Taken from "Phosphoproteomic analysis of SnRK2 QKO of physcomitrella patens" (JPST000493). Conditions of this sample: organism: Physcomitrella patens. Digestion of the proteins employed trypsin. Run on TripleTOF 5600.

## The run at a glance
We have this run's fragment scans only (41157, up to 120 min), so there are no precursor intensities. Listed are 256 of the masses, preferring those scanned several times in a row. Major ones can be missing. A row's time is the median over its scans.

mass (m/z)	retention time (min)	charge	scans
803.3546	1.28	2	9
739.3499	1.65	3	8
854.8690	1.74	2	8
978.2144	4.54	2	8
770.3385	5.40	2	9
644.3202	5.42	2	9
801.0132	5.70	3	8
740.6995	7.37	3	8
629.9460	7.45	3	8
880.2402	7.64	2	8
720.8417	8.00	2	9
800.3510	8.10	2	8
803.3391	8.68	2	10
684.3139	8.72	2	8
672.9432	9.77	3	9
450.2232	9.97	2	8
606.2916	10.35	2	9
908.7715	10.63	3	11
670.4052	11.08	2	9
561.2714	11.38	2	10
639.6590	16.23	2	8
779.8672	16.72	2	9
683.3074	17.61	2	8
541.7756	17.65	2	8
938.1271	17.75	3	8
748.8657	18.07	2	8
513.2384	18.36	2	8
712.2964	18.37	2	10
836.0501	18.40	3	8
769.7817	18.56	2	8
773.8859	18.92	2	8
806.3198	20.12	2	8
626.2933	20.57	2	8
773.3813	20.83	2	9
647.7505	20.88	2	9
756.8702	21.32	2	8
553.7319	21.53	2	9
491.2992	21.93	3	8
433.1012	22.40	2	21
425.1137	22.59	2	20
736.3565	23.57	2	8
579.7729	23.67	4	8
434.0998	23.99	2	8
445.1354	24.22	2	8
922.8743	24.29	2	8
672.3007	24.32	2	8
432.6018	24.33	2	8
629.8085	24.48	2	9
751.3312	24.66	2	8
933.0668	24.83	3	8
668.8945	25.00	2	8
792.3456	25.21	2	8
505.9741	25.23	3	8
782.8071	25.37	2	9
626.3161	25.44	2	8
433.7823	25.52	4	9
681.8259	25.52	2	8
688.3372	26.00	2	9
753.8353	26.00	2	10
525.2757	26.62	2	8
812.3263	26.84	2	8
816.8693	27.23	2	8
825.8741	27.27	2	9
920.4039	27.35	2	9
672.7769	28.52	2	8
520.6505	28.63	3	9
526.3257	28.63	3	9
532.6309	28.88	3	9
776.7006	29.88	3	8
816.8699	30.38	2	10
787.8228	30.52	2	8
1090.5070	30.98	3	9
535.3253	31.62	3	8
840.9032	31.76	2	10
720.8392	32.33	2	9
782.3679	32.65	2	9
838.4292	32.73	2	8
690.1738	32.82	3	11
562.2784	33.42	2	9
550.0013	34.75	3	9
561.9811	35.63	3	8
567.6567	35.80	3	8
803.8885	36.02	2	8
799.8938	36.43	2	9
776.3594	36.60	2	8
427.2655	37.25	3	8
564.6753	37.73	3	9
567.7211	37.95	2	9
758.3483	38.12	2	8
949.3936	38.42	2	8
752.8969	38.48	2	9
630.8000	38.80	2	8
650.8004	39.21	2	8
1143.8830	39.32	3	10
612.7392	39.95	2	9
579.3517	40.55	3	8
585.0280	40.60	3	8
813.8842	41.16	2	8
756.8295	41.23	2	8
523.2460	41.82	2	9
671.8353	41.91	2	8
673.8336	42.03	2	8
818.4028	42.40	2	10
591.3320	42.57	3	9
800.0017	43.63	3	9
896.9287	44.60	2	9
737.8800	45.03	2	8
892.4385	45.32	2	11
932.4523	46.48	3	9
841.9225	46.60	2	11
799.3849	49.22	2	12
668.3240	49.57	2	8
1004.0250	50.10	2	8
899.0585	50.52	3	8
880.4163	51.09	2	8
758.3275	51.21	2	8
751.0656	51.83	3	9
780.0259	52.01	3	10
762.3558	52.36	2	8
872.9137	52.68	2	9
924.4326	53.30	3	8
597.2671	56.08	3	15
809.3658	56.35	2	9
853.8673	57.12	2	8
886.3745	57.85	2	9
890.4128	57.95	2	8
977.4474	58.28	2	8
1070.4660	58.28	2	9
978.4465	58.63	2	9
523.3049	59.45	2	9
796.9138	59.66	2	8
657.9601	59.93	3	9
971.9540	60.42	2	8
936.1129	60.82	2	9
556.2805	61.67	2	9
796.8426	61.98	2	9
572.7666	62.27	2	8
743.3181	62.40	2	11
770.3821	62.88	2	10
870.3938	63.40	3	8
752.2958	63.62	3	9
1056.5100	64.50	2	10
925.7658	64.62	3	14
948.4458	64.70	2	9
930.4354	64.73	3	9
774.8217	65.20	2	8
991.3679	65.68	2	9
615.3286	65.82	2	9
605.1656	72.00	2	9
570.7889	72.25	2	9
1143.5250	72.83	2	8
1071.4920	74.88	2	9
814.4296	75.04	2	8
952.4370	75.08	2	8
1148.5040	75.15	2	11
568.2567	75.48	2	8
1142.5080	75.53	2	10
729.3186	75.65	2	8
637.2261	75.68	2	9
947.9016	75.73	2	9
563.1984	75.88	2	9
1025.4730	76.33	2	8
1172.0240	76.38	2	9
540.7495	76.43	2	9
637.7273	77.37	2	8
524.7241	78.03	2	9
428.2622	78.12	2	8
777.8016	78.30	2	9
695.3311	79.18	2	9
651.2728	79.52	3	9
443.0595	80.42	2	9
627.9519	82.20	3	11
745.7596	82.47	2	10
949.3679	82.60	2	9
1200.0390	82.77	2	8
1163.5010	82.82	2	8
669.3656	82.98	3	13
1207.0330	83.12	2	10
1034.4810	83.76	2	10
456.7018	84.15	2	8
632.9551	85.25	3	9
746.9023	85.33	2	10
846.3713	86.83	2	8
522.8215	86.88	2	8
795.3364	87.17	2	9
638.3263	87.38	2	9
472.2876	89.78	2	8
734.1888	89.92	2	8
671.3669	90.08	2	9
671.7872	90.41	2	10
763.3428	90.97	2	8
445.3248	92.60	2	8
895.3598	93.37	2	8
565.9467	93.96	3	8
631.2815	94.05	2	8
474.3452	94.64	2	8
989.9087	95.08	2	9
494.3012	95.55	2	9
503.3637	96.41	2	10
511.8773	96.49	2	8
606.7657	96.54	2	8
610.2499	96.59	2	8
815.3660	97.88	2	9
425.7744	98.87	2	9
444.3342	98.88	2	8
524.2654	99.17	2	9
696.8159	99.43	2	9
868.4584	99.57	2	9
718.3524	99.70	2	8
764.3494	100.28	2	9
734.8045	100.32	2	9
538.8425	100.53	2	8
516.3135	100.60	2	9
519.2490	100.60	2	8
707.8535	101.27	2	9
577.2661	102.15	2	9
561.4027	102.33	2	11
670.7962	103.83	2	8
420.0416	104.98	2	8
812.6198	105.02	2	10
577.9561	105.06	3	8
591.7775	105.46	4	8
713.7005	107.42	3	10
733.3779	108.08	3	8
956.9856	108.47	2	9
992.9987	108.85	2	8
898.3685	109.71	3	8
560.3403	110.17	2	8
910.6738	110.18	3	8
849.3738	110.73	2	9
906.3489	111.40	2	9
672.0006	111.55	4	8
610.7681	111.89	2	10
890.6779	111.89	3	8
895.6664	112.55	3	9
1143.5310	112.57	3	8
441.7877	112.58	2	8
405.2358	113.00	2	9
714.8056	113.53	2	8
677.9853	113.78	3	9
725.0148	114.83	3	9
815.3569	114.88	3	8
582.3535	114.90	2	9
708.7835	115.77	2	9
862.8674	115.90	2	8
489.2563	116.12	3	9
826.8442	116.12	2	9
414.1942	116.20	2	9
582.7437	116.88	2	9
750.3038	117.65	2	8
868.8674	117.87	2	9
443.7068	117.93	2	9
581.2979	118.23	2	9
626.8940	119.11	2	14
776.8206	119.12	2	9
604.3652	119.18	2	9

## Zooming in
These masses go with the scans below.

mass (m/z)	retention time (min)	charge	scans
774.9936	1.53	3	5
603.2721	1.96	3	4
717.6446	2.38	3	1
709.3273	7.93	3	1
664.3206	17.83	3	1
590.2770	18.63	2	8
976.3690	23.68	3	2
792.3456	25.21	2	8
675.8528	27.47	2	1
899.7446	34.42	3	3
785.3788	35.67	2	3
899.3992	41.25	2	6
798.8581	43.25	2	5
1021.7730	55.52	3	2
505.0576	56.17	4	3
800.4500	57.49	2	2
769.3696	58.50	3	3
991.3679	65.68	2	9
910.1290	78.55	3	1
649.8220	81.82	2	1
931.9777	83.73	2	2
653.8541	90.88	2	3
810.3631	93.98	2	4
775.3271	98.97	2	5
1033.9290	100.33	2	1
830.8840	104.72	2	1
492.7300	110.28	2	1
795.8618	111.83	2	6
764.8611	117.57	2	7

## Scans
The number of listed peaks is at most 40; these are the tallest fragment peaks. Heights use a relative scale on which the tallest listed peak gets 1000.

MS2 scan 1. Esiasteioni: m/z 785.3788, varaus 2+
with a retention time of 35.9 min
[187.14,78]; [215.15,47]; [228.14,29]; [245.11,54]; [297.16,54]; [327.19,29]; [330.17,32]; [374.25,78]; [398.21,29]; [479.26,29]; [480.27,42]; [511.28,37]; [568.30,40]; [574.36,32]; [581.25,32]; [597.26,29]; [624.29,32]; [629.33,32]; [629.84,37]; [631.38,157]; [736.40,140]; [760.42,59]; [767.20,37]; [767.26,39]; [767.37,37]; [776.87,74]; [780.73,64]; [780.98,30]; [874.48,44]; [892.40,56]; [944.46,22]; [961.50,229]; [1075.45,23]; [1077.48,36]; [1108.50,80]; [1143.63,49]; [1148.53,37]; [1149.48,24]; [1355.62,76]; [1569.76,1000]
Annotation: [(1569.76, "prec"), (961.50, "y9"), (631.38, "y6"), (736.40, "prec-H3PO4++"), (187.14, "a2"), (374.25, "y3"), (1355.62, "y12"), (776.87, "prec-NH3++"), (760.42, "y7"), (574.36, "y5"), (629.33, "y12-H3PO4++"), (398.21, "b4-H3PO4")]
Peptide call: TLNS(+79.97)LSNEGSLNIK
Estimated confidence: 99%

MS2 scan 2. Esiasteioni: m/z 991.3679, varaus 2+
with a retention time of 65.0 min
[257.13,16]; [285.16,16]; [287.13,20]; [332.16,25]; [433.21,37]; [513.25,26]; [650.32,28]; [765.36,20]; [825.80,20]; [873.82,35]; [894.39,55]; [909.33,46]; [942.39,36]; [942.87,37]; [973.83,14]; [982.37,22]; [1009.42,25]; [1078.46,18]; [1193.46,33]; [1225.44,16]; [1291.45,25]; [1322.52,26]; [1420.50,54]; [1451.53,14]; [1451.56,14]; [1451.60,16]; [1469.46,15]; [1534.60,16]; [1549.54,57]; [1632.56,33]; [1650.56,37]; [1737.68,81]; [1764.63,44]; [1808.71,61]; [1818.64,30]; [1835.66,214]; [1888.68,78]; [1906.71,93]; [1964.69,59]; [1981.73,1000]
Annotation: [(1981.73, "prec"), (1835.66, "b16"), (1906.71, "b17"), (1737.68, "b16-H3PO4"), (1888.68, "b17-H2O"), (1808.71, "b17-H3PO4"), (1549.54, "b13"), (894.39, "b8"), (1420.50, "b12"), (909.33, "b16-H2O++"), (1764.63, "b15"), (1650.56, "b14"), (433.21, "y5"), (942.39, "prec-H3PO4++"), (873.82, "b15-H2O++"), (1632.56, "b14-H2O"), (1193.46, "b11-H3PO4"), (1818.64, "b16-NH3"), (650.32, "b6"), (1322.52, "b12-H3PO4"), (332.16, "y4"), (1291.45, "b11"), (1009.42, "b9"), (982.37, "prec-H2O++"), (765.36, "b7"), (287.13, "int. TNA"), (825.80, "b14++"), (1078.46, "b10-H3PO4"), (285.16, "b3"), (1469.46, "y13"), (1451.56, "b13-H3PO4")]
Peptide call: GVQEVHDEDS(+79.97)DEETNAAG
Estimated confidence: 99%

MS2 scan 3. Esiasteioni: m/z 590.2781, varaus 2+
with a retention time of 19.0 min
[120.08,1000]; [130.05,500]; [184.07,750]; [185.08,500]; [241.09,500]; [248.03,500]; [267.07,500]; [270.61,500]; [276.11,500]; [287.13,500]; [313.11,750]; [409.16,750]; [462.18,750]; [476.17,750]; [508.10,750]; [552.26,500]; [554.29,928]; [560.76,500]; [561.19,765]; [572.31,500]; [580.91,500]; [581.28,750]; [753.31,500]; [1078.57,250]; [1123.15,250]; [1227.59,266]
Annotation: -
Peptide call: none found

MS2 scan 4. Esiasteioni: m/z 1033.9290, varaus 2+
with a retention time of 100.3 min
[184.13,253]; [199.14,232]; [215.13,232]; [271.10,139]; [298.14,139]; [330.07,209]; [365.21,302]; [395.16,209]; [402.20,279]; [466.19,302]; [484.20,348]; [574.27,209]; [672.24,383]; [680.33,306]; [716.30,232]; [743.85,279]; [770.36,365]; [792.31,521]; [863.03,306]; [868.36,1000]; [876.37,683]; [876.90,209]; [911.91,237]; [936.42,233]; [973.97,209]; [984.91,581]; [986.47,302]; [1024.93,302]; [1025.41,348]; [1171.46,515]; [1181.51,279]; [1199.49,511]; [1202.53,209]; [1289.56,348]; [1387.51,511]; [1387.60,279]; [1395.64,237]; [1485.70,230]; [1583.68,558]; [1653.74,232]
Annotation: [(868.36, "y8"), (876.37, "y17++"), (1583.68, "y15"), (1171.46, "y11"), (1199.49, "b12"), (672.24, "y6"), (770.36, "y8-H3PO4"), (484.20, "b5"), (1025.41, "prec-NH3++"), (1289.56, "y13-H3PO4"), (680.33, "b7"), (466.19, "b5-H2O"), (986.47, "y10-H3PO4"), (1024.93, "prec-H2O++"), (402.20, "y4-H3PO4"), (1181.51, "b12-H2O"), (911.91, "y18++"), (1395.64, "b14"), (1653.74, "y17-H3PO4"), (1485.70, "y15-H3PO4"), (395.16, "b4-H2O"), (574.27, "y6-H3PO4"), (1202.53, "y12-H3PO4")]
Peptide call: EDAPAPVSESSEPVGDSS(+79.97)AR
Estimated confidence: 60%
Close rivals: EDAPAPVSESSEPVGDS(+79.97)SAR (confidence 40%)
Too few site-determining ions to place the modification firmly.

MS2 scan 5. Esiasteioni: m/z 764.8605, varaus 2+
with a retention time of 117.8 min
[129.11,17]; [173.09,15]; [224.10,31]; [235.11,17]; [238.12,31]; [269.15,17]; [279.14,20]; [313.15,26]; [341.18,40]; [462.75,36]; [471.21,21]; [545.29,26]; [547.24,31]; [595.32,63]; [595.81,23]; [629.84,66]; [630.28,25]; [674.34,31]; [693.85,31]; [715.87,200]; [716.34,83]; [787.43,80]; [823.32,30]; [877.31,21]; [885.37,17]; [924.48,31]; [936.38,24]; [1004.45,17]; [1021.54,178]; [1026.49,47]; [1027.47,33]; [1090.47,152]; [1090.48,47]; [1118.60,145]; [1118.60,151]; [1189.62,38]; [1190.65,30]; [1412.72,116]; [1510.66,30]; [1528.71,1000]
Annotation: [(1528.71, "prec"), (715.87, "prec-H3PO4++"), (1021.54, "y8"), (1118.60, "y9"), (787.43, "y6"), (629.84, "y11-H3PO4++"), (595.32, "y10++"), (1189.62, "y10"), (462.75, "y7++"), (674.34, "y5"), (924.48, "y7"), (313.15, "b4-H3PO4"), (173.09, "b2")]
Peptide call: ATS(+79.97)APPHLEELQR
Estimated confidence: 98%

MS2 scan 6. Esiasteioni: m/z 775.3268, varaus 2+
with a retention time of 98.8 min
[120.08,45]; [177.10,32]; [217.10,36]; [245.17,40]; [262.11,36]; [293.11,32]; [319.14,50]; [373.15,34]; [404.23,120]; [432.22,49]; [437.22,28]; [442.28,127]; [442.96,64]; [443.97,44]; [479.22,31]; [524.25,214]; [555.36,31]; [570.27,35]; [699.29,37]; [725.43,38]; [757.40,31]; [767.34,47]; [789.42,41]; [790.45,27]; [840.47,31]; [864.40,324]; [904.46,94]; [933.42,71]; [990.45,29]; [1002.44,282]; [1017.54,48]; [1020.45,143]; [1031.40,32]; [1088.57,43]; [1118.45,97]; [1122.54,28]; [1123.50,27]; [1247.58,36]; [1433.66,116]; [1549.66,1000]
Annotation: [(864.40, "y7"), (524.25, "y4"), (1020.45, "y9-H3PO4"), (404.23, "a5"), (933.42, "y8-H3PO4"), (319.14, "b4"), (432.22, "b5"), (767.34, "y6"), (120.08, "immonium F"), (262.11, "b3"), (1247.58, "y12-H3PO4"), (1031.40, "y8"), (177.10, "a2"), (437.22, "y3")]
Peptide call: GFGGLSS(+79.97)PGWSFDR
Estimated confidence: 98%
Another precursor seems to contribute: SVYEPM(+15.99)QTGLIAIDSM(+15.99)IPIGR/3 at m/z 775.06, with y4 442.28, y5 555.36, y9 1017.54, y10 1088.57

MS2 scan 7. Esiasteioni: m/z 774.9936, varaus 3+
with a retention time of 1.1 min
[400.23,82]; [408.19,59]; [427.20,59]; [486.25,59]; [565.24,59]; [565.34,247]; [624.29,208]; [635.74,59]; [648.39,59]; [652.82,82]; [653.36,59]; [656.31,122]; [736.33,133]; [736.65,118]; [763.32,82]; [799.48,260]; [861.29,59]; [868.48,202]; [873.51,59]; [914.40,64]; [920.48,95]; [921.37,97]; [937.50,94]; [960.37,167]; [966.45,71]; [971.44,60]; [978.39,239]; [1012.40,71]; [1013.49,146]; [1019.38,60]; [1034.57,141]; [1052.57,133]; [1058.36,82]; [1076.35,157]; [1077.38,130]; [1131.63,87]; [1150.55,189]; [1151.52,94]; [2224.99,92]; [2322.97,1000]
Annotation: [(2322.97, "prec"), (799.48, "y9"), (978.39, "b10-H3PO4"), (624.29, "y13++"), (868.48, "y10-H3PO4"), (1150.55, "y12"), (1076.35, "b10"), (1052.57, "y12-H3PO4"), (921.37, "b9-H3PO4"), (400.23, "y9++"), (652.82, "y14++"), (763.32, "b7-H2O"), (1058.36, "b10-H2O"), (966.45, "y10"), (914.40, "y18++"), (635.74, "b12++")]
Peptide call: SSSSM(+15.99)RES(+79.97)AGPPSS(+79.97)PGGSGALLK
Estimated confidence: 20%
Close rivals: S(+79.97)SSSM(+15.99)RESAGPPSS(+79.97)PGGSGALLK (confidence 20%); SS(+79.97)SSM(+15.99)RESAGPPSS(+79.97)PGGSGALLK (confidence 15%); SSS(+79.97)SM(+15.99)RESAGPPSS(+79.97)PGGSGALLK (confidence 10%)
Too few site-determining ions to place the modification firmly.

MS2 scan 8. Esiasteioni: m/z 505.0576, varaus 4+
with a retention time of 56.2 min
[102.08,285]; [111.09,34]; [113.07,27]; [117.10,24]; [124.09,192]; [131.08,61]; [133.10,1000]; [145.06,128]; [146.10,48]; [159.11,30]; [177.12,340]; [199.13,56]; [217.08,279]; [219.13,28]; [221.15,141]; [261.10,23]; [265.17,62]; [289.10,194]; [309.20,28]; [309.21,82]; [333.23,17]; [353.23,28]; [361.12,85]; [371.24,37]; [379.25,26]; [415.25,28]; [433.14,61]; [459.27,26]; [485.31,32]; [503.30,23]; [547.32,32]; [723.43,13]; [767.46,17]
Annotation: [(503.30, "y5")]
Peptide call: LHLQNNLISKVPRGALSR as its M+1 isotope
Estimated confidence: 40%

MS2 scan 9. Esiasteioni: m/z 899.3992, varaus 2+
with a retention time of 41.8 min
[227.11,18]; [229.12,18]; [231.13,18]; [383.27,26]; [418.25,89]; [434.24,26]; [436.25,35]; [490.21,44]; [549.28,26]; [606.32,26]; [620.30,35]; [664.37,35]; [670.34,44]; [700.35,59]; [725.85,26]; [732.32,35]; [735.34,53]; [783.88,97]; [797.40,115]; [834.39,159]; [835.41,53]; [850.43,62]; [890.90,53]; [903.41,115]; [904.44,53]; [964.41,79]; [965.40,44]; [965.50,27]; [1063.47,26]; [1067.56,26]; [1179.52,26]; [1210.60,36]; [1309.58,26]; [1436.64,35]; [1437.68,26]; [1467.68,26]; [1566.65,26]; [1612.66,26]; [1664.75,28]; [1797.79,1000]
Annotation: [(1797.79, "prec"), (834.39, "b8"), (797.40, "y7"), (903.41, "b9-H3PO4"), (783.88, "b15-H3PO4++"), (964.41, "y8"), (850.43, "prec-H3PO4++"), (700.35, "y6"), (735.34, "b7"), (890.90, "prec-NH3++"), (490.21, "y4"), (1210.60, "b12-H3PO4"), (436.25, "int. PPLQ"), (620.30, "b6"), (1436.64, "b13"), (1664.75, "b15"), (965.50, "y9-H3PO4"), (1467.68, "b14-H3PO4"), (434.24, "b4"), (549.28, "b5"), (1063.47, "y9"), (1612.66, "y14")]
Peptide call: GKFTDADVS(+79.97)PPLQEVD
Estimated confidence: 99%

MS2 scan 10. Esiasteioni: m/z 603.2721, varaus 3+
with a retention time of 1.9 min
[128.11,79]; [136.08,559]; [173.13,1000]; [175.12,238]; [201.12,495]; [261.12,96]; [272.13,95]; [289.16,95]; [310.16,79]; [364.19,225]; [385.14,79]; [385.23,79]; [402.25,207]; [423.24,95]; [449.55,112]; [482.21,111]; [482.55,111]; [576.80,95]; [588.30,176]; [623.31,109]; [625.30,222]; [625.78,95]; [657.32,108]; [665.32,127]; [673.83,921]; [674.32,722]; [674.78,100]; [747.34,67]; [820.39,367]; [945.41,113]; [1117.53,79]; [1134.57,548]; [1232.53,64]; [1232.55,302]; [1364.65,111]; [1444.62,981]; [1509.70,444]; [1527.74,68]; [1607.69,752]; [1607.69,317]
Annotation: [(173.13, "a2"), (1444.62, "y12"), (673.83, "y12-H3PO4++"), (1607.69, "y13"), (136.08, "immonium Y"), (1134.57, "y10-H3PO4"), (201.12, "b2"), (1509.70, "y13-H3PO4"), (820.39, "y7-H3PO4"), (1232.55, "y10"), (175.12, "y1"), (364.19, "b3"), (625.30, "y11-H3PO4++"), (402.25, "y3"), (272.13, "y2-NH3"), (289.16, "y2"), (385.23, "y3-NH3")]
Peptide call: TVYPDTGRYS(+79.97)GELNR
Estimated confidence: 98%

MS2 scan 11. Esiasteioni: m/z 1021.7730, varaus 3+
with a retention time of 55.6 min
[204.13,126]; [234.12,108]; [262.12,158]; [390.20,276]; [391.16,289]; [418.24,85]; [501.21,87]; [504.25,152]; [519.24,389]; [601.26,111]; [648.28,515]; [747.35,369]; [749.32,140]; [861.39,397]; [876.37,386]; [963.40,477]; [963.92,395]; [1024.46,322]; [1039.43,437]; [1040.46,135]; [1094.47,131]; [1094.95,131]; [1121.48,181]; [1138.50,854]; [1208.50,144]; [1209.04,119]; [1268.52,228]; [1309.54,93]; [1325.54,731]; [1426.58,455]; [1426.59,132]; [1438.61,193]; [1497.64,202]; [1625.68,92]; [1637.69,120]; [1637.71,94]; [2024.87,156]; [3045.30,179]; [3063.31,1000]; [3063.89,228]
Annotation: [(3063.31, "prec"), (1138.50, "b9"), (1325.54, "y12"), (648.28, "y6"), (963.40, "y18++"), (1039.43, "b8"), (861.39, "y8"), (519.24, "y5"), (876.37, "b7"), (747.35, "y7"), (1024.46, "y9"), (391.16, "b3"), (390.20, "y4"), (1268.52, "y11"), (1497.64, "y14"), (1438.61, "b12"), (1121.48, "b9-NH3"), (262.12, "b2"), (2024.87, "y19"), (504.25, "b4"), (749.32, "y14++"), (1426.59, "y13"), (1094.47, "y20++"), (204.13, "y2"), (601.26, "b5-H2O"), (234.12, "a2"), (1637.71, "b14"), (1625.68, "y15")]
Peptide call: NFELDQEYVGNEQATGEDYNVEEGEGK
Estimated confidence: 99%

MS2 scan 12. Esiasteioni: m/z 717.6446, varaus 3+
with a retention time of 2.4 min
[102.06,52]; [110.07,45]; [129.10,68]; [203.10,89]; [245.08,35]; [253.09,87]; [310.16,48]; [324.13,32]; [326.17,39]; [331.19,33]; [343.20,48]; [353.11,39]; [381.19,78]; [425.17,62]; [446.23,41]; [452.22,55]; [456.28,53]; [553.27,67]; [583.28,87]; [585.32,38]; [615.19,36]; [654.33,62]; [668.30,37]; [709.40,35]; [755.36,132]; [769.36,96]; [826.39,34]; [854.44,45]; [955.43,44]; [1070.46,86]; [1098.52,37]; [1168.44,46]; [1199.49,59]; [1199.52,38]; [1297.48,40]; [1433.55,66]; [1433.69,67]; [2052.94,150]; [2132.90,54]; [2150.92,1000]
Annotation: [(2150.92, "prec"), (755.36, "y7"), (769.36, "b7-H3PO4"), (203.10, "y2"), (583.28, "y5"), (1070.46, "b10-H3PO4"), (381.19, "int. HDK"), (425.17, "b7-H2O++"), (654.33, "y6"), (456.28, "b4"), (343.20, "b3"), (1168.44, "b10"), (110.07, "immonium H"), (854.44, "y8"), (955.43, "b9-H3PO4"), (446.23, "y4"), (1297.48, "b11"), (326.17, "b3-NH3"), (585.32, "b5"), (1199.52, "b11-H3PO4"), (1098.52, "y10"), (826.39, "b8-H3PO4"), (331.19, "y3"), (324.13, "int. AHD")]
Peptide call: KVDLES(+79.97)DGEDEVTAHDKPS
Estimated confidence: 99%

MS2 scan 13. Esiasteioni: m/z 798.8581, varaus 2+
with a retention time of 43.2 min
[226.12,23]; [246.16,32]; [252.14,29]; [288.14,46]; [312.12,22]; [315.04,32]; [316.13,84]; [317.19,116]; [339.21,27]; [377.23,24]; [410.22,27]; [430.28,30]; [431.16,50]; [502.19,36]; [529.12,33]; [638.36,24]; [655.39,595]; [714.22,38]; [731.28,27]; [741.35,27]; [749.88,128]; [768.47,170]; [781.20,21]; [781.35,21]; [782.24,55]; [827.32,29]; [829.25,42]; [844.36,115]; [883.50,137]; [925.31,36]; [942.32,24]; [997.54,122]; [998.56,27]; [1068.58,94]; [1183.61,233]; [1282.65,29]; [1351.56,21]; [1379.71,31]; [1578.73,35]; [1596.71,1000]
Annotation: [(1596.71, "prec"), (655.39, "y6"), (1183.61, "y11"), (768.47, "y7"), (883.50, "y8"), (749.88, "prec-H3PO4++"), (997.54, "y9"), (317.19, "y3"), (844.36, "b8-H3PO4"), (1068.58, "y10"), (316.13, "b3-H3PO4"), (431.16, "b4-H3PO4"), (829.25, "b7"), (714.22, "b6"), (502.19, "b5-H3PO4"), (925.31, "b8-NH3"), (246.16, "y2"), (315.04, "b2"), (430.28, "y4"), (1282.65, "y12"), (731.28, "b7-H3PO4"), (638.36, "y6-NH3"), (942.32, "b8"), (226.12, "int. PQ"), (1351.56, "b12")]
Peptide call: M(+15.99)S(+79.97)VDANDLPQLAAR
Estimated confidence: 99%

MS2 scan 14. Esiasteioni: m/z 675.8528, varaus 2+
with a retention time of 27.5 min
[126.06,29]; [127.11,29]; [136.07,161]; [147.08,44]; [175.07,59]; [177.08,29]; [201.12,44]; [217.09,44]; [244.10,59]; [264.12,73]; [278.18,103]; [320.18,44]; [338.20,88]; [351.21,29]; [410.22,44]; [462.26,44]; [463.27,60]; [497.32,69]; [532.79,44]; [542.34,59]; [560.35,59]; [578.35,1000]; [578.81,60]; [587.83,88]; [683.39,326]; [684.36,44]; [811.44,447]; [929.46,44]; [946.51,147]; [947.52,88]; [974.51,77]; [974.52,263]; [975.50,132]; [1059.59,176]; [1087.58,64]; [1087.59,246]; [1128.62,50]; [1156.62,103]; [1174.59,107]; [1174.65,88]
Annotation: [(811.44, "b7"), (683.39, "b6"), (1087.59, "b9"), (1059.59, "a9"), (136.07, "immonium Y"), (946.51, "a8"), (1156.62, "b10-H2O"), (587.83, "b10++"), (974.51, "b8"), (264.12, "y3"), (497.32, "b4"), (578.81, "b10-H2O++")]
Peptide call: RVQLADQYLSSA
Estimated confidence: 99%

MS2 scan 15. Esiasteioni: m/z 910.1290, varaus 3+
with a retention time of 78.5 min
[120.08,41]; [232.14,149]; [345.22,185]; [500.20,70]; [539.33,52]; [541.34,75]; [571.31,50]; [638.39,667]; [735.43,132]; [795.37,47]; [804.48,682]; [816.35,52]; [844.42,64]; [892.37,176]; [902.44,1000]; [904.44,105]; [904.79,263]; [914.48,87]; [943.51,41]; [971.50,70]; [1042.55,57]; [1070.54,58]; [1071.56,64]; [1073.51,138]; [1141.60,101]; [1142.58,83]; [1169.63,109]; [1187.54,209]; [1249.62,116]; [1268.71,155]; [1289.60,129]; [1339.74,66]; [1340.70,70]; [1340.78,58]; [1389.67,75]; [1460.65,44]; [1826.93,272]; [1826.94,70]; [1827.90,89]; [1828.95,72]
Annotation: [(902.44, "y8"), (804.48, "y8-H3PO4"), (638.39, "y6"), (1187.54, "y11"), (345.22, "y3"), (1268.71, "b12"), (232.14, "y2"), (1073.51, "y10"), (1169.63, "b11"), (904.44, "prec-NH3+++"), (541.34, "y5"), (1389.67, "y13"), (1826.94, "b18"), (1339.74, "b13"), (539.33, "b5"), (120.08, "immonium F")]
Peptide call: VVPSRPSIEGFVATTNGNPS(+79.97)PPVLGR
Estimated confidence: 90%

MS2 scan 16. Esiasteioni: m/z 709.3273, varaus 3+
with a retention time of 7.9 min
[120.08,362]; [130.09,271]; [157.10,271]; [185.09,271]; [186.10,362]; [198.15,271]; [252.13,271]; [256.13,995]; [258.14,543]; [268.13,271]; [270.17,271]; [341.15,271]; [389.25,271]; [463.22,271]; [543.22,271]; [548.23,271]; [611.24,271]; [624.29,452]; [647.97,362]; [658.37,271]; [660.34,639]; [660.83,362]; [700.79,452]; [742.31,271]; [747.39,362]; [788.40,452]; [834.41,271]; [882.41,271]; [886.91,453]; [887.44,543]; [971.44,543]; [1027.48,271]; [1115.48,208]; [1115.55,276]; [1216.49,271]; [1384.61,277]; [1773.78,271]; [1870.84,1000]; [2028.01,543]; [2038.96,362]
Annotation: [(1870.84, "y17"), (256.13, "b3"), (660.34, "y12++"), (971.44, "y18++"), (258.14, "y2-H2O"), (624.29, "y17+++"), (747.39, "y7"), (2038.96, "y19"), (130.09, "y1-NH3"), (157.10, "a2"), (185.09, "b2"), (389.25, "y3"), (1773.78, "y16")]
Peptide call: SPAPT(+79.97)ADSTERSVASEALEK
Estimated confidence: 50%
Close rivals: SPAPTADS(+79.97)TERSVASEALEK (confidence 30%); SPAPTADSTERS(+79.97)VASEALEK (confidence 5%)
Too few site-determining ions to place the modification firmly.

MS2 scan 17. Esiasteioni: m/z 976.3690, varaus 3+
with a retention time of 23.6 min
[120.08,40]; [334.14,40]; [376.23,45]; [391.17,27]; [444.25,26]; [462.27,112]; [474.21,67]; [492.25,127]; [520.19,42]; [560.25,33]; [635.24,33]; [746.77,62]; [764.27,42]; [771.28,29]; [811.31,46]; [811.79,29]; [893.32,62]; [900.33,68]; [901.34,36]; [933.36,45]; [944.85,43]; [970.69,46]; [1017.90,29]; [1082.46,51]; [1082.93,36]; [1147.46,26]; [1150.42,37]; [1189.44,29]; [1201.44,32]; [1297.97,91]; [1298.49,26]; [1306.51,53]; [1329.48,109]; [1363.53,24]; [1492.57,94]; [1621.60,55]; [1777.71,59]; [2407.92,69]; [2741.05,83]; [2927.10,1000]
Annotation: [(2927.10, "prec"), (492.25, "y4"), (1329.48, "y9"), (1492.57, "y10"), (2741.05, "y21"), (2407.92, "y18"), (900.33, "y5"), (746.77, "y10++"), (893.32, "b8"), (1777.71, "y13"), (1621.60, "y11"), (1306.51, "b12"), (811.31, "y11++"), (970.69, "prec-NH3+++"), (944.85, "y14-NH3++"), (520.19, "b5"), (764.27, "b7"), (120.08, "immonium F"), (334.14, "b3"), (1150.42, "b10"), (635.24, "b6"), (1017.90, "y15++"), (1189.44, "b11-H2O"), (391.17, "b4")]
Peptide call: ADFGEDEEEQGVEYGNEEC(+305.07)PYGR
Estimated confidence: 90%

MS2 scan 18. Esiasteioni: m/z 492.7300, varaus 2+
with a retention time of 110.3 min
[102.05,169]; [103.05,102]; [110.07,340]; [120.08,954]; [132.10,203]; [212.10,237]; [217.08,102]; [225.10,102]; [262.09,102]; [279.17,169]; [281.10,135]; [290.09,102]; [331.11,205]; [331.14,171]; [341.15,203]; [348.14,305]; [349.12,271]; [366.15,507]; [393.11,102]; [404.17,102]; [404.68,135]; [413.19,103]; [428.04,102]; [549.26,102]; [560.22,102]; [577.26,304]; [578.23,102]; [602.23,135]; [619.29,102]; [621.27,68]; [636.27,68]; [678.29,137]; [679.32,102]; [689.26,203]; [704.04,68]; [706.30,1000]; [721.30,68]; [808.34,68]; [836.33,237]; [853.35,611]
Annotation: [(706.30, "b6"), (120.08, "immonium F"), (853.35, "b7"), (366.15, "b3"), (110.07, "immonium H"), (348.14, "b3-H2O"), (349.12, "b3-NH3"), (212.10, "int. PN"), (836.33, "b7-NH3"), (132.10, "y1"), (341.15, "int. PNE"), (689.26, "b6-NH3"), (279.17, "y2"), (560.22, "b5-NH3")]
Peptide call: NNHPNEFL
Estimated confidence: 40%

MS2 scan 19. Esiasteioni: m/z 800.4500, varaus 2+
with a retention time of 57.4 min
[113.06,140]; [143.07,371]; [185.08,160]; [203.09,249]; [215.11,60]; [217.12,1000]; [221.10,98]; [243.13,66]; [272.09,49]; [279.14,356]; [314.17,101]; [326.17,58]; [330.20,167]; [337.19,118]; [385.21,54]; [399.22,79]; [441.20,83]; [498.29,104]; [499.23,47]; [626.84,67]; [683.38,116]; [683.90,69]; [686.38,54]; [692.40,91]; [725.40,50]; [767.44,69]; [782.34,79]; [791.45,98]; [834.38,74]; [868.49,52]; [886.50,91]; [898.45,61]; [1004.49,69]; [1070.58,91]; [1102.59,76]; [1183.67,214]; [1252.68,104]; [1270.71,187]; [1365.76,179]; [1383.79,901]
Annotation: [(217.12, "y2"), (1383.79, "b14"), (1183.67, "b12"), (1270.71, "b13"), (1365.76, "b14-H2O"), (330.20, "y3"), (683.38, "b14-H2O++"), (1252.68, "b13-H2O"), (498.29, "b5"), (314.17, "b3"), (791.45, "prec-H2O++"), (692.40, "b14++"), (1070.58, "b11"), (399.22, "y4-H2O"), (1102.59, "y11"), (626.84, "b13-H2O++"), (385.21, "b4")]
Peptide call: VDVALTGSQKALSLPT
Estimated confidence: 90%

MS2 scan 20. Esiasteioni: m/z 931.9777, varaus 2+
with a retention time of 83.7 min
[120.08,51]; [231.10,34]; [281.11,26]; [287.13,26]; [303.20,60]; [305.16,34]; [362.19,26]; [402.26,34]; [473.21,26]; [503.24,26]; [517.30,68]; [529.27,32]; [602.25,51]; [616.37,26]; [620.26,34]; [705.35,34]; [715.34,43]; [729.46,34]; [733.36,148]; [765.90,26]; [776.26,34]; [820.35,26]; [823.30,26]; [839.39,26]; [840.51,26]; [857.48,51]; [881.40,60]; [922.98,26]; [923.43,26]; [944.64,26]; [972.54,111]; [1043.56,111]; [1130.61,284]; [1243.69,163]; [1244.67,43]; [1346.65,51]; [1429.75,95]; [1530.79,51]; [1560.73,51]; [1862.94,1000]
Annotation: [(1862.94, "prec"), (1130.61, "y11"), (1243.69, "y12"), (733.36, "b8"), (972.54, "y9"), (1043.56, "y10"), (1429.75, "y14"), (517.30, "y5"), (303.20, "y3"), (120.08, "immonium F"), (602.25, "b7-H2O"), (1346.65, "b14"), (1530.79, "y15"), (1560.73, "b16"), (715.34, "b8-H2O"), (620.26, "b7"), (705.35, "a8"), (729.46, "y7"), (473.21, "b6-H2O"), (616.37, "y6"), (765.90, "y15++"), (922.98, "prec-H2O++")]
Peptide call: GGAFTGEISADQLVDVGVK
Estimated confidence: 99%

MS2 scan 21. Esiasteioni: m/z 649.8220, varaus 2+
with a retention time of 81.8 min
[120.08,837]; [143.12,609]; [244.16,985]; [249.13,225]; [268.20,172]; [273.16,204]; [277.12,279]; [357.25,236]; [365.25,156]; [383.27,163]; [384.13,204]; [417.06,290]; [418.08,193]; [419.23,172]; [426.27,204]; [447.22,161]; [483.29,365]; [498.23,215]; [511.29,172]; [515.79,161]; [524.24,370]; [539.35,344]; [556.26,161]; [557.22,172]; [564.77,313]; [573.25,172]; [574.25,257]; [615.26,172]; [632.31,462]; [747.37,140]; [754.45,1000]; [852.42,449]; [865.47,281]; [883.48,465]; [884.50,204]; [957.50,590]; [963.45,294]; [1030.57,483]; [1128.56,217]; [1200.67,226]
Annotation: [(754.45, "y7-H3PO4"), (244.16, "y2"), (120.08, "immonium F"), (143.12, "a2"), (957.50, "b9-H3PO4"), (1030.57, "y9-H3PO4"), (883.48, "y8-H3PO4"), (852.42, "y7"), (524.24, "y4"), (539.35, "y5-H3PO4"), (564.77, "y9++"), (963.45, "y8-H2O"), (277.12, "int. FE"), (357.25, "y3"), (1128.56, "y9"), (426.27, "y4-H3PO4"), (419.23, "a4"), (447.22, "b4"), (515.79, "y9-H3PO4++"), (556.26, "y9-NH3++"), (747.37, "y6-H2O")]
Peptide call: GIFESQLS(+79.97)IPK
Estimated confidence: 99%

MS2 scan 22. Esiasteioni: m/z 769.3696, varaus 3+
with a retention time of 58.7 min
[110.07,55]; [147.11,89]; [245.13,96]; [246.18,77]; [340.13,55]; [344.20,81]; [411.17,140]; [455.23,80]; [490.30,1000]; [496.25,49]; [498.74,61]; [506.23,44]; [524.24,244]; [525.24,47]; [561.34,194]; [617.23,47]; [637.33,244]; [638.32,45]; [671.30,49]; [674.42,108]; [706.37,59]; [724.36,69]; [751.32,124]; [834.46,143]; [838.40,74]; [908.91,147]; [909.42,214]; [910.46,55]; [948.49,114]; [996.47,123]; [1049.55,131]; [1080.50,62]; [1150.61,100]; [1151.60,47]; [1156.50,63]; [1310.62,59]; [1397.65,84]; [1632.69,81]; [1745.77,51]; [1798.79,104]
Annotation: [(490.30, "y4"), (524.24, "b5"), (637.33, "b6"), (561.34, "y5"), (908.91, "b17++"), (834.46, "y7"), (411.17, "b4"), (1049.55, "y9"), (996.47, "b10"), (948.49, "y8"), (674.42, "y6"), (1798.79, "b17-H2O"), (1150.61, "y10"), (245.13, "int. PF"), (147.11, "y1"), (1397.65, "y12"), (1632.69, "b15"), (455.23, "b9++"), (246.18, "y2"), (838.40, "b8"), (724.36, "b7"), (1156.50, "b11"), (1080.50, "b20++"), (498.74, "b10++"), (1310.62, "y11"), (110.07, "immonium H"), (340.13, "b3"), (1745.77, "b16"), (506.23, "b5-H2O")]
Peptide call: HSDAIISNASC(+57.02)TTNC(+57.02)LAPFVK
Estimated confidence: 99%

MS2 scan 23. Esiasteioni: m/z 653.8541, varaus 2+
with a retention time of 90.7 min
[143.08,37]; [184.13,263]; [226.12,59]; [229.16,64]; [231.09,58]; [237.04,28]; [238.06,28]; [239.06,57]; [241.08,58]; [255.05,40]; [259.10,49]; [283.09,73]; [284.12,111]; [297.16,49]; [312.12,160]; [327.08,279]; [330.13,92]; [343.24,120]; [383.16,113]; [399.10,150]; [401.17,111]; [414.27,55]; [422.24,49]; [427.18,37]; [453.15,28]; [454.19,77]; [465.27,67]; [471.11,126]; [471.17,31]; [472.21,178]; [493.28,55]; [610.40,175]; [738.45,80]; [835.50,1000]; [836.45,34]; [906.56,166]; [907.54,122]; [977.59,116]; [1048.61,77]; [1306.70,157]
Annotation: [(835.50, "y9"), (472.21, "b5"), (610.40, "y6"), (906.56, "y10"), (312.12, "b3-H2O"), (1306.70, "prec"), (343.24, "y3"), (977.59, "y11"), (383.16, "b4-H2O"), (401.17, "b4"), (330.13, "b3"), (738.45, "y8"), (454.19, "b5-H2O"), (1048.61, "y12"), (229.16, "y2-NH3"), (241.08, "b2-H2O"), (414.27, "y4"), (493.28, "int. PGAPVA"), (259.10, "b2"), (422.24, "int. PGAPV")]
Peptide call: EEAAAPGAPVAPVK
Estimated confidence: 99%

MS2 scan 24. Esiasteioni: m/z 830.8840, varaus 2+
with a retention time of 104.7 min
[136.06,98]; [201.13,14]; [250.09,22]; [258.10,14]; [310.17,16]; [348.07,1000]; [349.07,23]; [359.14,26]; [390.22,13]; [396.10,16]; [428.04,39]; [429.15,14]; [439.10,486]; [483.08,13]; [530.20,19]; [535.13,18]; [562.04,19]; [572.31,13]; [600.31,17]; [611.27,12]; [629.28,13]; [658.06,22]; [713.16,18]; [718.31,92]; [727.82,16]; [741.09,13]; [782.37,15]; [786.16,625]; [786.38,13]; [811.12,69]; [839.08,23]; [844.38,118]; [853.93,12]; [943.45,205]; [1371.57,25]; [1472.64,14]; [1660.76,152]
Annotation: [(943.45, "b8"), (1660.76, "prec"), (844.38, "b7"), (718.31, "y7"), (1371.57, "b12"), (600.31, "b5"), (727.82, "b13-H2O++"), (1472.64, "b13"), (629.28, "b11++"), (572.31, "a5")]
Peptide call: RQESVEDVPC(+57.02)GNTVA
Estimated confidence: 90%

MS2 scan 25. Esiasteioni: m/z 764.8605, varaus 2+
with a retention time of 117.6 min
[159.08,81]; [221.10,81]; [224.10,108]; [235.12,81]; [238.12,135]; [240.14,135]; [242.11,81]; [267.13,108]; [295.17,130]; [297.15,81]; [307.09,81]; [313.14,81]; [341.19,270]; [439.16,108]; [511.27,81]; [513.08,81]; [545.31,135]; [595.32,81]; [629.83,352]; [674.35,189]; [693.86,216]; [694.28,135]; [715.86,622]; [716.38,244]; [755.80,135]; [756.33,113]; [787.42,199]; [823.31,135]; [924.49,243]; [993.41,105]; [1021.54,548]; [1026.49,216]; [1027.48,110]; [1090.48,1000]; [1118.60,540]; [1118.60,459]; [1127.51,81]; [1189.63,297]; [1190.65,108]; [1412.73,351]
Same precursor as scan 5 and at about the same time. Recurring here: scan 5's y5, y6, y7, y8, y9, y10 and y10++.
Annotation: [(715.86, "prec-H3PO4++"), (1021.54, "y8"), (1118.60, "y9"), (629.83, "y11-H3PO4++"), (1189.63, "y10"), (924.49, "y7"), (787.42, "y6"), (674.35, "y5"), (545.31, "y4"), (235.12, "int. PH"), (242.11, "b3-H3PO4"), (511.27, "y8++"), (595.32, "y10++")]
Peptide call: ATS(+79.97)APPHLEELQR
Estimated confidence: 95%
Close rivals: AT(+79.97)SAPPHLEELQR (confidence 5%)
Too few site-determining ions to place the modification firmly.

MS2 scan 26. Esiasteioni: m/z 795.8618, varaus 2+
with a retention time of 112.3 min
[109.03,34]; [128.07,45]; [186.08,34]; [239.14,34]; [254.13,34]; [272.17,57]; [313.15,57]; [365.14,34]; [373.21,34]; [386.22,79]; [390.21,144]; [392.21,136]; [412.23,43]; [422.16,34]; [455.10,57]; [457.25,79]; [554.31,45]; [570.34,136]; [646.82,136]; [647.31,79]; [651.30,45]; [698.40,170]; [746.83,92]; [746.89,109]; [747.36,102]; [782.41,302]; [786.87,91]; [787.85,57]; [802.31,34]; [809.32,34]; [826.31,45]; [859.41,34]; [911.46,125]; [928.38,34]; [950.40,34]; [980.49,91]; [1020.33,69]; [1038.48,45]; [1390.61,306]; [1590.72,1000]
Annotation: [(1590.72, "prec"), (1390.61, "y12"), (782.41, "y7"), (570.34, "y5"), (646.82, "y12-H3PO4++"), (911.46, "y8"), (980.49, "y9-H3PO4"), (457.25, "y4"), (272.17, "y2"), (313.15, "int. PSQ"), (809.32, "b7")]
Peptide call: LSPSQS(+79.97)EPDLANPR
Estimated confidence: 85%
Close rivals: LSPS(+79.97)QSEPDLANPR (confidence 15%)
Too few site-determining ions to place the modification firmly.

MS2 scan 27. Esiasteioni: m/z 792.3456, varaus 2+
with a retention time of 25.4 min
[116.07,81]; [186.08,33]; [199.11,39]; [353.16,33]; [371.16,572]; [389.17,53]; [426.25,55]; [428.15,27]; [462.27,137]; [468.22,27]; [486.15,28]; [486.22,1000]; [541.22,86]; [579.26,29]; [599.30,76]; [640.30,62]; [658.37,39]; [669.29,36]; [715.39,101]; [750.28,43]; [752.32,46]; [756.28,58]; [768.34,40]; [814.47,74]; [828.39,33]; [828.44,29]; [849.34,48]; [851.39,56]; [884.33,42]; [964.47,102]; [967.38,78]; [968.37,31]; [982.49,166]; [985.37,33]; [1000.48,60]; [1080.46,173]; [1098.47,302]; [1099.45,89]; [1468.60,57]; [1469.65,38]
Annotation: [(486.22, "y5"), (371.16, "y4-H2O"), (1098.47, "b10"), (1080.46, "b10-H2O"), (116.07, "y1"), (967.38, "b9-H2O"), (599.30, "y6"), (1000.48, "b10-H3PO4"), (756.28, "b7"), (1468.60, "b14"), (389.17, "y4"), (884.33, "b8"), (828.39, "y8"), (985.37, "b9"), (968.37, "b9-NH3"), (468.22, "y5-H2O")]
Peptide call: VSSSS(+79.97)DLQTIPTGDP
Estimated confidence: 30%
Close rivals: VSSS(+79.97)SDLQTIPTGDP (confidence 20%); VSS(+79.97)SSDLQTIPTGDP (confidence 20%); VS(+79.97)SSSDLQTIPTGDP (confidence 15%)
Too few site-determining ions to place the modification firmly.

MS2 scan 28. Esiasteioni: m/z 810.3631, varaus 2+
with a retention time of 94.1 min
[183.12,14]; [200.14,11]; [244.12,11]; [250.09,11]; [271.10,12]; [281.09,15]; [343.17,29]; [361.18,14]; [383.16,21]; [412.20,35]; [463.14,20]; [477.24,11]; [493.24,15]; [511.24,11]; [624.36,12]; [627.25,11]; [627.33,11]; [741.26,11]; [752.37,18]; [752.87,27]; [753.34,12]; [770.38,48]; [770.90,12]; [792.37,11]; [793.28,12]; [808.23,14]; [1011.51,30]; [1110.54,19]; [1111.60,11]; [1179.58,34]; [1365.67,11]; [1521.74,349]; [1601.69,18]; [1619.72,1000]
Annotation: [(1619.72, "prec"), (412.20, "b4-H3PO4"), (1179.58, "y12-H3PO4"), (343.17, "b3"), (1110.54, "y11"), (493.24, "y5"), (624.36, "b6-H3PO4")]
Peptide call: RADS(+79.97)VLQGGYSSSGR
Estimated confidence: 85%

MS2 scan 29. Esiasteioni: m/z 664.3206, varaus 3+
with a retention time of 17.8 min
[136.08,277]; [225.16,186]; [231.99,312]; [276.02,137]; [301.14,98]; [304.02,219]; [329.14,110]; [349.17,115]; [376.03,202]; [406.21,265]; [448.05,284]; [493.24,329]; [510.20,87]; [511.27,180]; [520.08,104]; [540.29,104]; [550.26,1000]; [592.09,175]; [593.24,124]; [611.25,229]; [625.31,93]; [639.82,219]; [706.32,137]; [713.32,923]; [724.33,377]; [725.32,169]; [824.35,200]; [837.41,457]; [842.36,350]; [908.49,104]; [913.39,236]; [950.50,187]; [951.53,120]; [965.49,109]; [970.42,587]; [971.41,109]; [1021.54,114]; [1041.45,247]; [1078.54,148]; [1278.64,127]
Annotation: [(550.26, "y6"), (713.32, "y7"), (970.42, "y10"), (837.41, "b8"), (724.33, "b7"), (842.36, "y8"), (493.24, "y5"), (136.08, "immonium Y"), (406.21, "y4"), (1041.45, "y11"), (913.39, "y9"), (611.25, "b6"), (639.82, "b13++"), (824.35, "y8-H2O"), (950.50, "b9"), (511.27, "b10++"), (1078.54, "b11"), (706.32, "b7-H2O"), (1278.64, "b13"), (593.24, "b6-H2O"), (1021.54, "b10"), (329.14, "int. AGAE"), (625.31, "y13-H2O++"), (510.20, "b5")]
Peptide call: AEGHDTIILAGAEYGSGSSR
Estimated confidence: 99%

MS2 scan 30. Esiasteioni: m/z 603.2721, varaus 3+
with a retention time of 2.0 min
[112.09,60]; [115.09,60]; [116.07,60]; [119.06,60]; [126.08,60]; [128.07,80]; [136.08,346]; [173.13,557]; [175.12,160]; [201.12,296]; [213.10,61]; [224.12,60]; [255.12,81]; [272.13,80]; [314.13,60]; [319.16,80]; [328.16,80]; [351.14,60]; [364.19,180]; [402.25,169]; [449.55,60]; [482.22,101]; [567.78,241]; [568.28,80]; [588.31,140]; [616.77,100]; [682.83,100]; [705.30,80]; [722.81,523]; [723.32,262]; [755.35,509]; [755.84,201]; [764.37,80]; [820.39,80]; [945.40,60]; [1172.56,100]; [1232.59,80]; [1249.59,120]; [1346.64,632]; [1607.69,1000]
The same precursor as scan 10 and at about the same time. The peaks in common include that scan's b2, b3, y3 and y13.
Annotation: [(1607.69, "y13"), (1346.64, "y12-H3PO4"), (173.13, "a2"), (722.81, "y12++"), (755.35, "y13-H3PO4++"), (201.12, "b2"), (567.78, "y10-H3PO4++"), (364.19, "b3"), (402.25, "y3"), (588.31, "y5"), (1249.59, "y11-H3PO4"), (616.77, "y10++"), (820.39, "y7-H3PO4"), (112.09, "immonium R-NH3")]
Peptide call: TVYPDTGRYS(+79.97)GELNR
Estimated confidence: 85%
Close rivals: TVYPDT(+79.97)GRYSGELNR (confidence 10%)
Too few site-determining ions to place the modification firmly.

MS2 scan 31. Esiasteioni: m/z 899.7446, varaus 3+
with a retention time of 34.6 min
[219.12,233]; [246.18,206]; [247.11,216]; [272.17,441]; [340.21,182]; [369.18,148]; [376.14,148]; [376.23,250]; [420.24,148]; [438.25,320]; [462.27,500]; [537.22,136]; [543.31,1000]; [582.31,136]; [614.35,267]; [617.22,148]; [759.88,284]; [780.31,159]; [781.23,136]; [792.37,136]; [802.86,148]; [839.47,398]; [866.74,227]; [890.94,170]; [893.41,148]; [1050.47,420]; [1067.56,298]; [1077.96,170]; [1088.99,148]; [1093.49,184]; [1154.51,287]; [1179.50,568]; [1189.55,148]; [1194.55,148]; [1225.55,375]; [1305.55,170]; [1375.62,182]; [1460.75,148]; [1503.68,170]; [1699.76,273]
Annotation: [(543.31, "y5"), (1179.50, "b10"), (1050.47, "b9"), (839.47, "y8"), (614.35, "y6"), (246.18, "y2"), (1093.49, "y10"), (1375.62, "b12"), (1305.55, "y12-NH3"), (1503.68, "b13"), (420.24, "y8++"), (1194.55, "y11"), (792.37, "b7")]
Peptide call: AVISEYEEEEPVQTSS(+79.97)PQAPAEVK
Estimated confidence: 65%
Close rivals: AVISEYEEEEPVQTS(+79.97)SPQAPAEVK (confidence 20%)
Too few site-determining ions to place the modification firmly.

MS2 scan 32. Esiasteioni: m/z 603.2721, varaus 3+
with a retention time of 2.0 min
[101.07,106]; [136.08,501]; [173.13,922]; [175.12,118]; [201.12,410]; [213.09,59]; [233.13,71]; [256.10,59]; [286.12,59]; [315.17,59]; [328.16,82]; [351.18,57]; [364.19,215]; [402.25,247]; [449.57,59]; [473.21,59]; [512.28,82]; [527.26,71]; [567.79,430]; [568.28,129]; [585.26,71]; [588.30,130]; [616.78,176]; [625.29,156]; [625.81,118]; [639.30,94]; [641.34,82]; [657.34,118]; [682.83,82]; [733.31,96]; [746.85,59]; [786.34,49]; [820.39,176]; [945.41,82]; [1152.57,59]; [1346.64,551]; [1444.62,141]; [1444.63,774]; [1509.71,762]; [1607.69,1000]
Same precursor as scan 10 and at about the same time. Shared peaks include that scan's b2, b3, y1, y3, y12 and y13.
Annotation: [(1607.69, "y13"), (173.13, "a2"), (1509.71, "y13-H3PO4"), (1346.64, "y12-H3PO4"), (136.08, "immonium Y"), (567.79, "y10-H3PO4++"), (201.12, "b2"), (402.25, "y3"), (364.19, "b3"), (820.39, "y7-H3PO4"), (616.78, "y10++"), (625.29, "y11-H3PO4++"), (1444.62, "y12"), (588.30, "y5"), (175.12, "y1"), (657.34, "y6-H3PO4"), (527.26, "b9++")]
Peptide call: TVYPDTGRYS(+79.97)GELNR
Estimated confidence: 98%

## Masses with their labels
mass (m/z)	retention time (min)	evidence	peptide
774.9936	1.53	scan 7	SSSSM(+15.99)RES(+79.97)AGPPSS(+79.97)PGGSGALLK (only a guess)
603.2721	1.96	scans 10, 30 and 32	TVYPDTGRYS(+79.97)GELNR
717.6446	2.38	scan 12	KVDLES(+79.97)DGEDEVTAHDKPS
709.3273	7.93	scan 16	SPAPT(+79.97)ADSTERSVASEALEK (site uncertain)
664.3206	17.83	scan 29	AEGHDTIILAGAEYGSGSSR
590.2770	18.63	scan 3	no label
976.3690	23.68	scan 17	ADFGEDEEEQGVEYGNEEC(+305.07)PYGR
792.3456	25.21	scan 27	VSSSS(+79.97)DLQTIPTGDP (site uncertain)
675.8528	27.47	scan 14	RVQLADQYLSSA
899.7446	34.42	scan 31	AVISEYEEEEPVQTSS(+79.97)PQAPAEVK (site uncertain)
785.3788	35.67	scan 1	TLNS(+79.97)LSNEGSLNIK
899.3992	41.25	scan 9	GKFTDADVS(+79.97)PPLQEVD
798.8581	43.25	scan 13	M(+15.99)S(+79.97)VDANDLPQLAAR
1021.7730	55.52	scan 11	NFELDQEYVGNEQATGEDYNVEEGEGK
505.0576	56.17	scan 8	LHLQNNLISKVPRGALSR as its M+1 isotope (only a guess)
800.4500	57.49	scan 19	VDVALTGSQKALSLPT
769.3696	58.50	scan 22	HSDAIISNASC(+57.02)TTNC(+57.02)LAPFVK
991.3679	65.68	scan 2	GVQEVHDEDS(+79.97)DEETNAAG
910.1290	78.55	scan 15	VVPSRPSIEGFVATTNGNPS(+79.97)PPVLGR
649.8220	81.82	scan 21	GIFESQLS(+79.97)IPK
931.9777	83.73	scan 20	GGAFTGEISADQLVDVGVK
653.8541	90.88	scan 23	EEAAAPGAPVAPVK
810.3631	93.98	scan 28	RADS(+79.97)VLQGGYSSSGR
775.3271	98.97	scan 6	GFGGLSS(+79.97)PGWSFDR
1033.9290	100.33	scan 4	EDAPAPVSESSEPVGDSS(+79.97)AR (site uncertain)
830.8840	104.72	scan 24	RQESVEDVPC(+57.02)GNTVA
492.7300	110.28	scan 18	NNHPNEFL (only a guess)
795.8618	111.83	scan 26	LSPSQS(+79.97)EPDLANPR (site uncertain)
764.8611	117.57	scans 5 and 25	ATS(+79.97)APPHLEELQR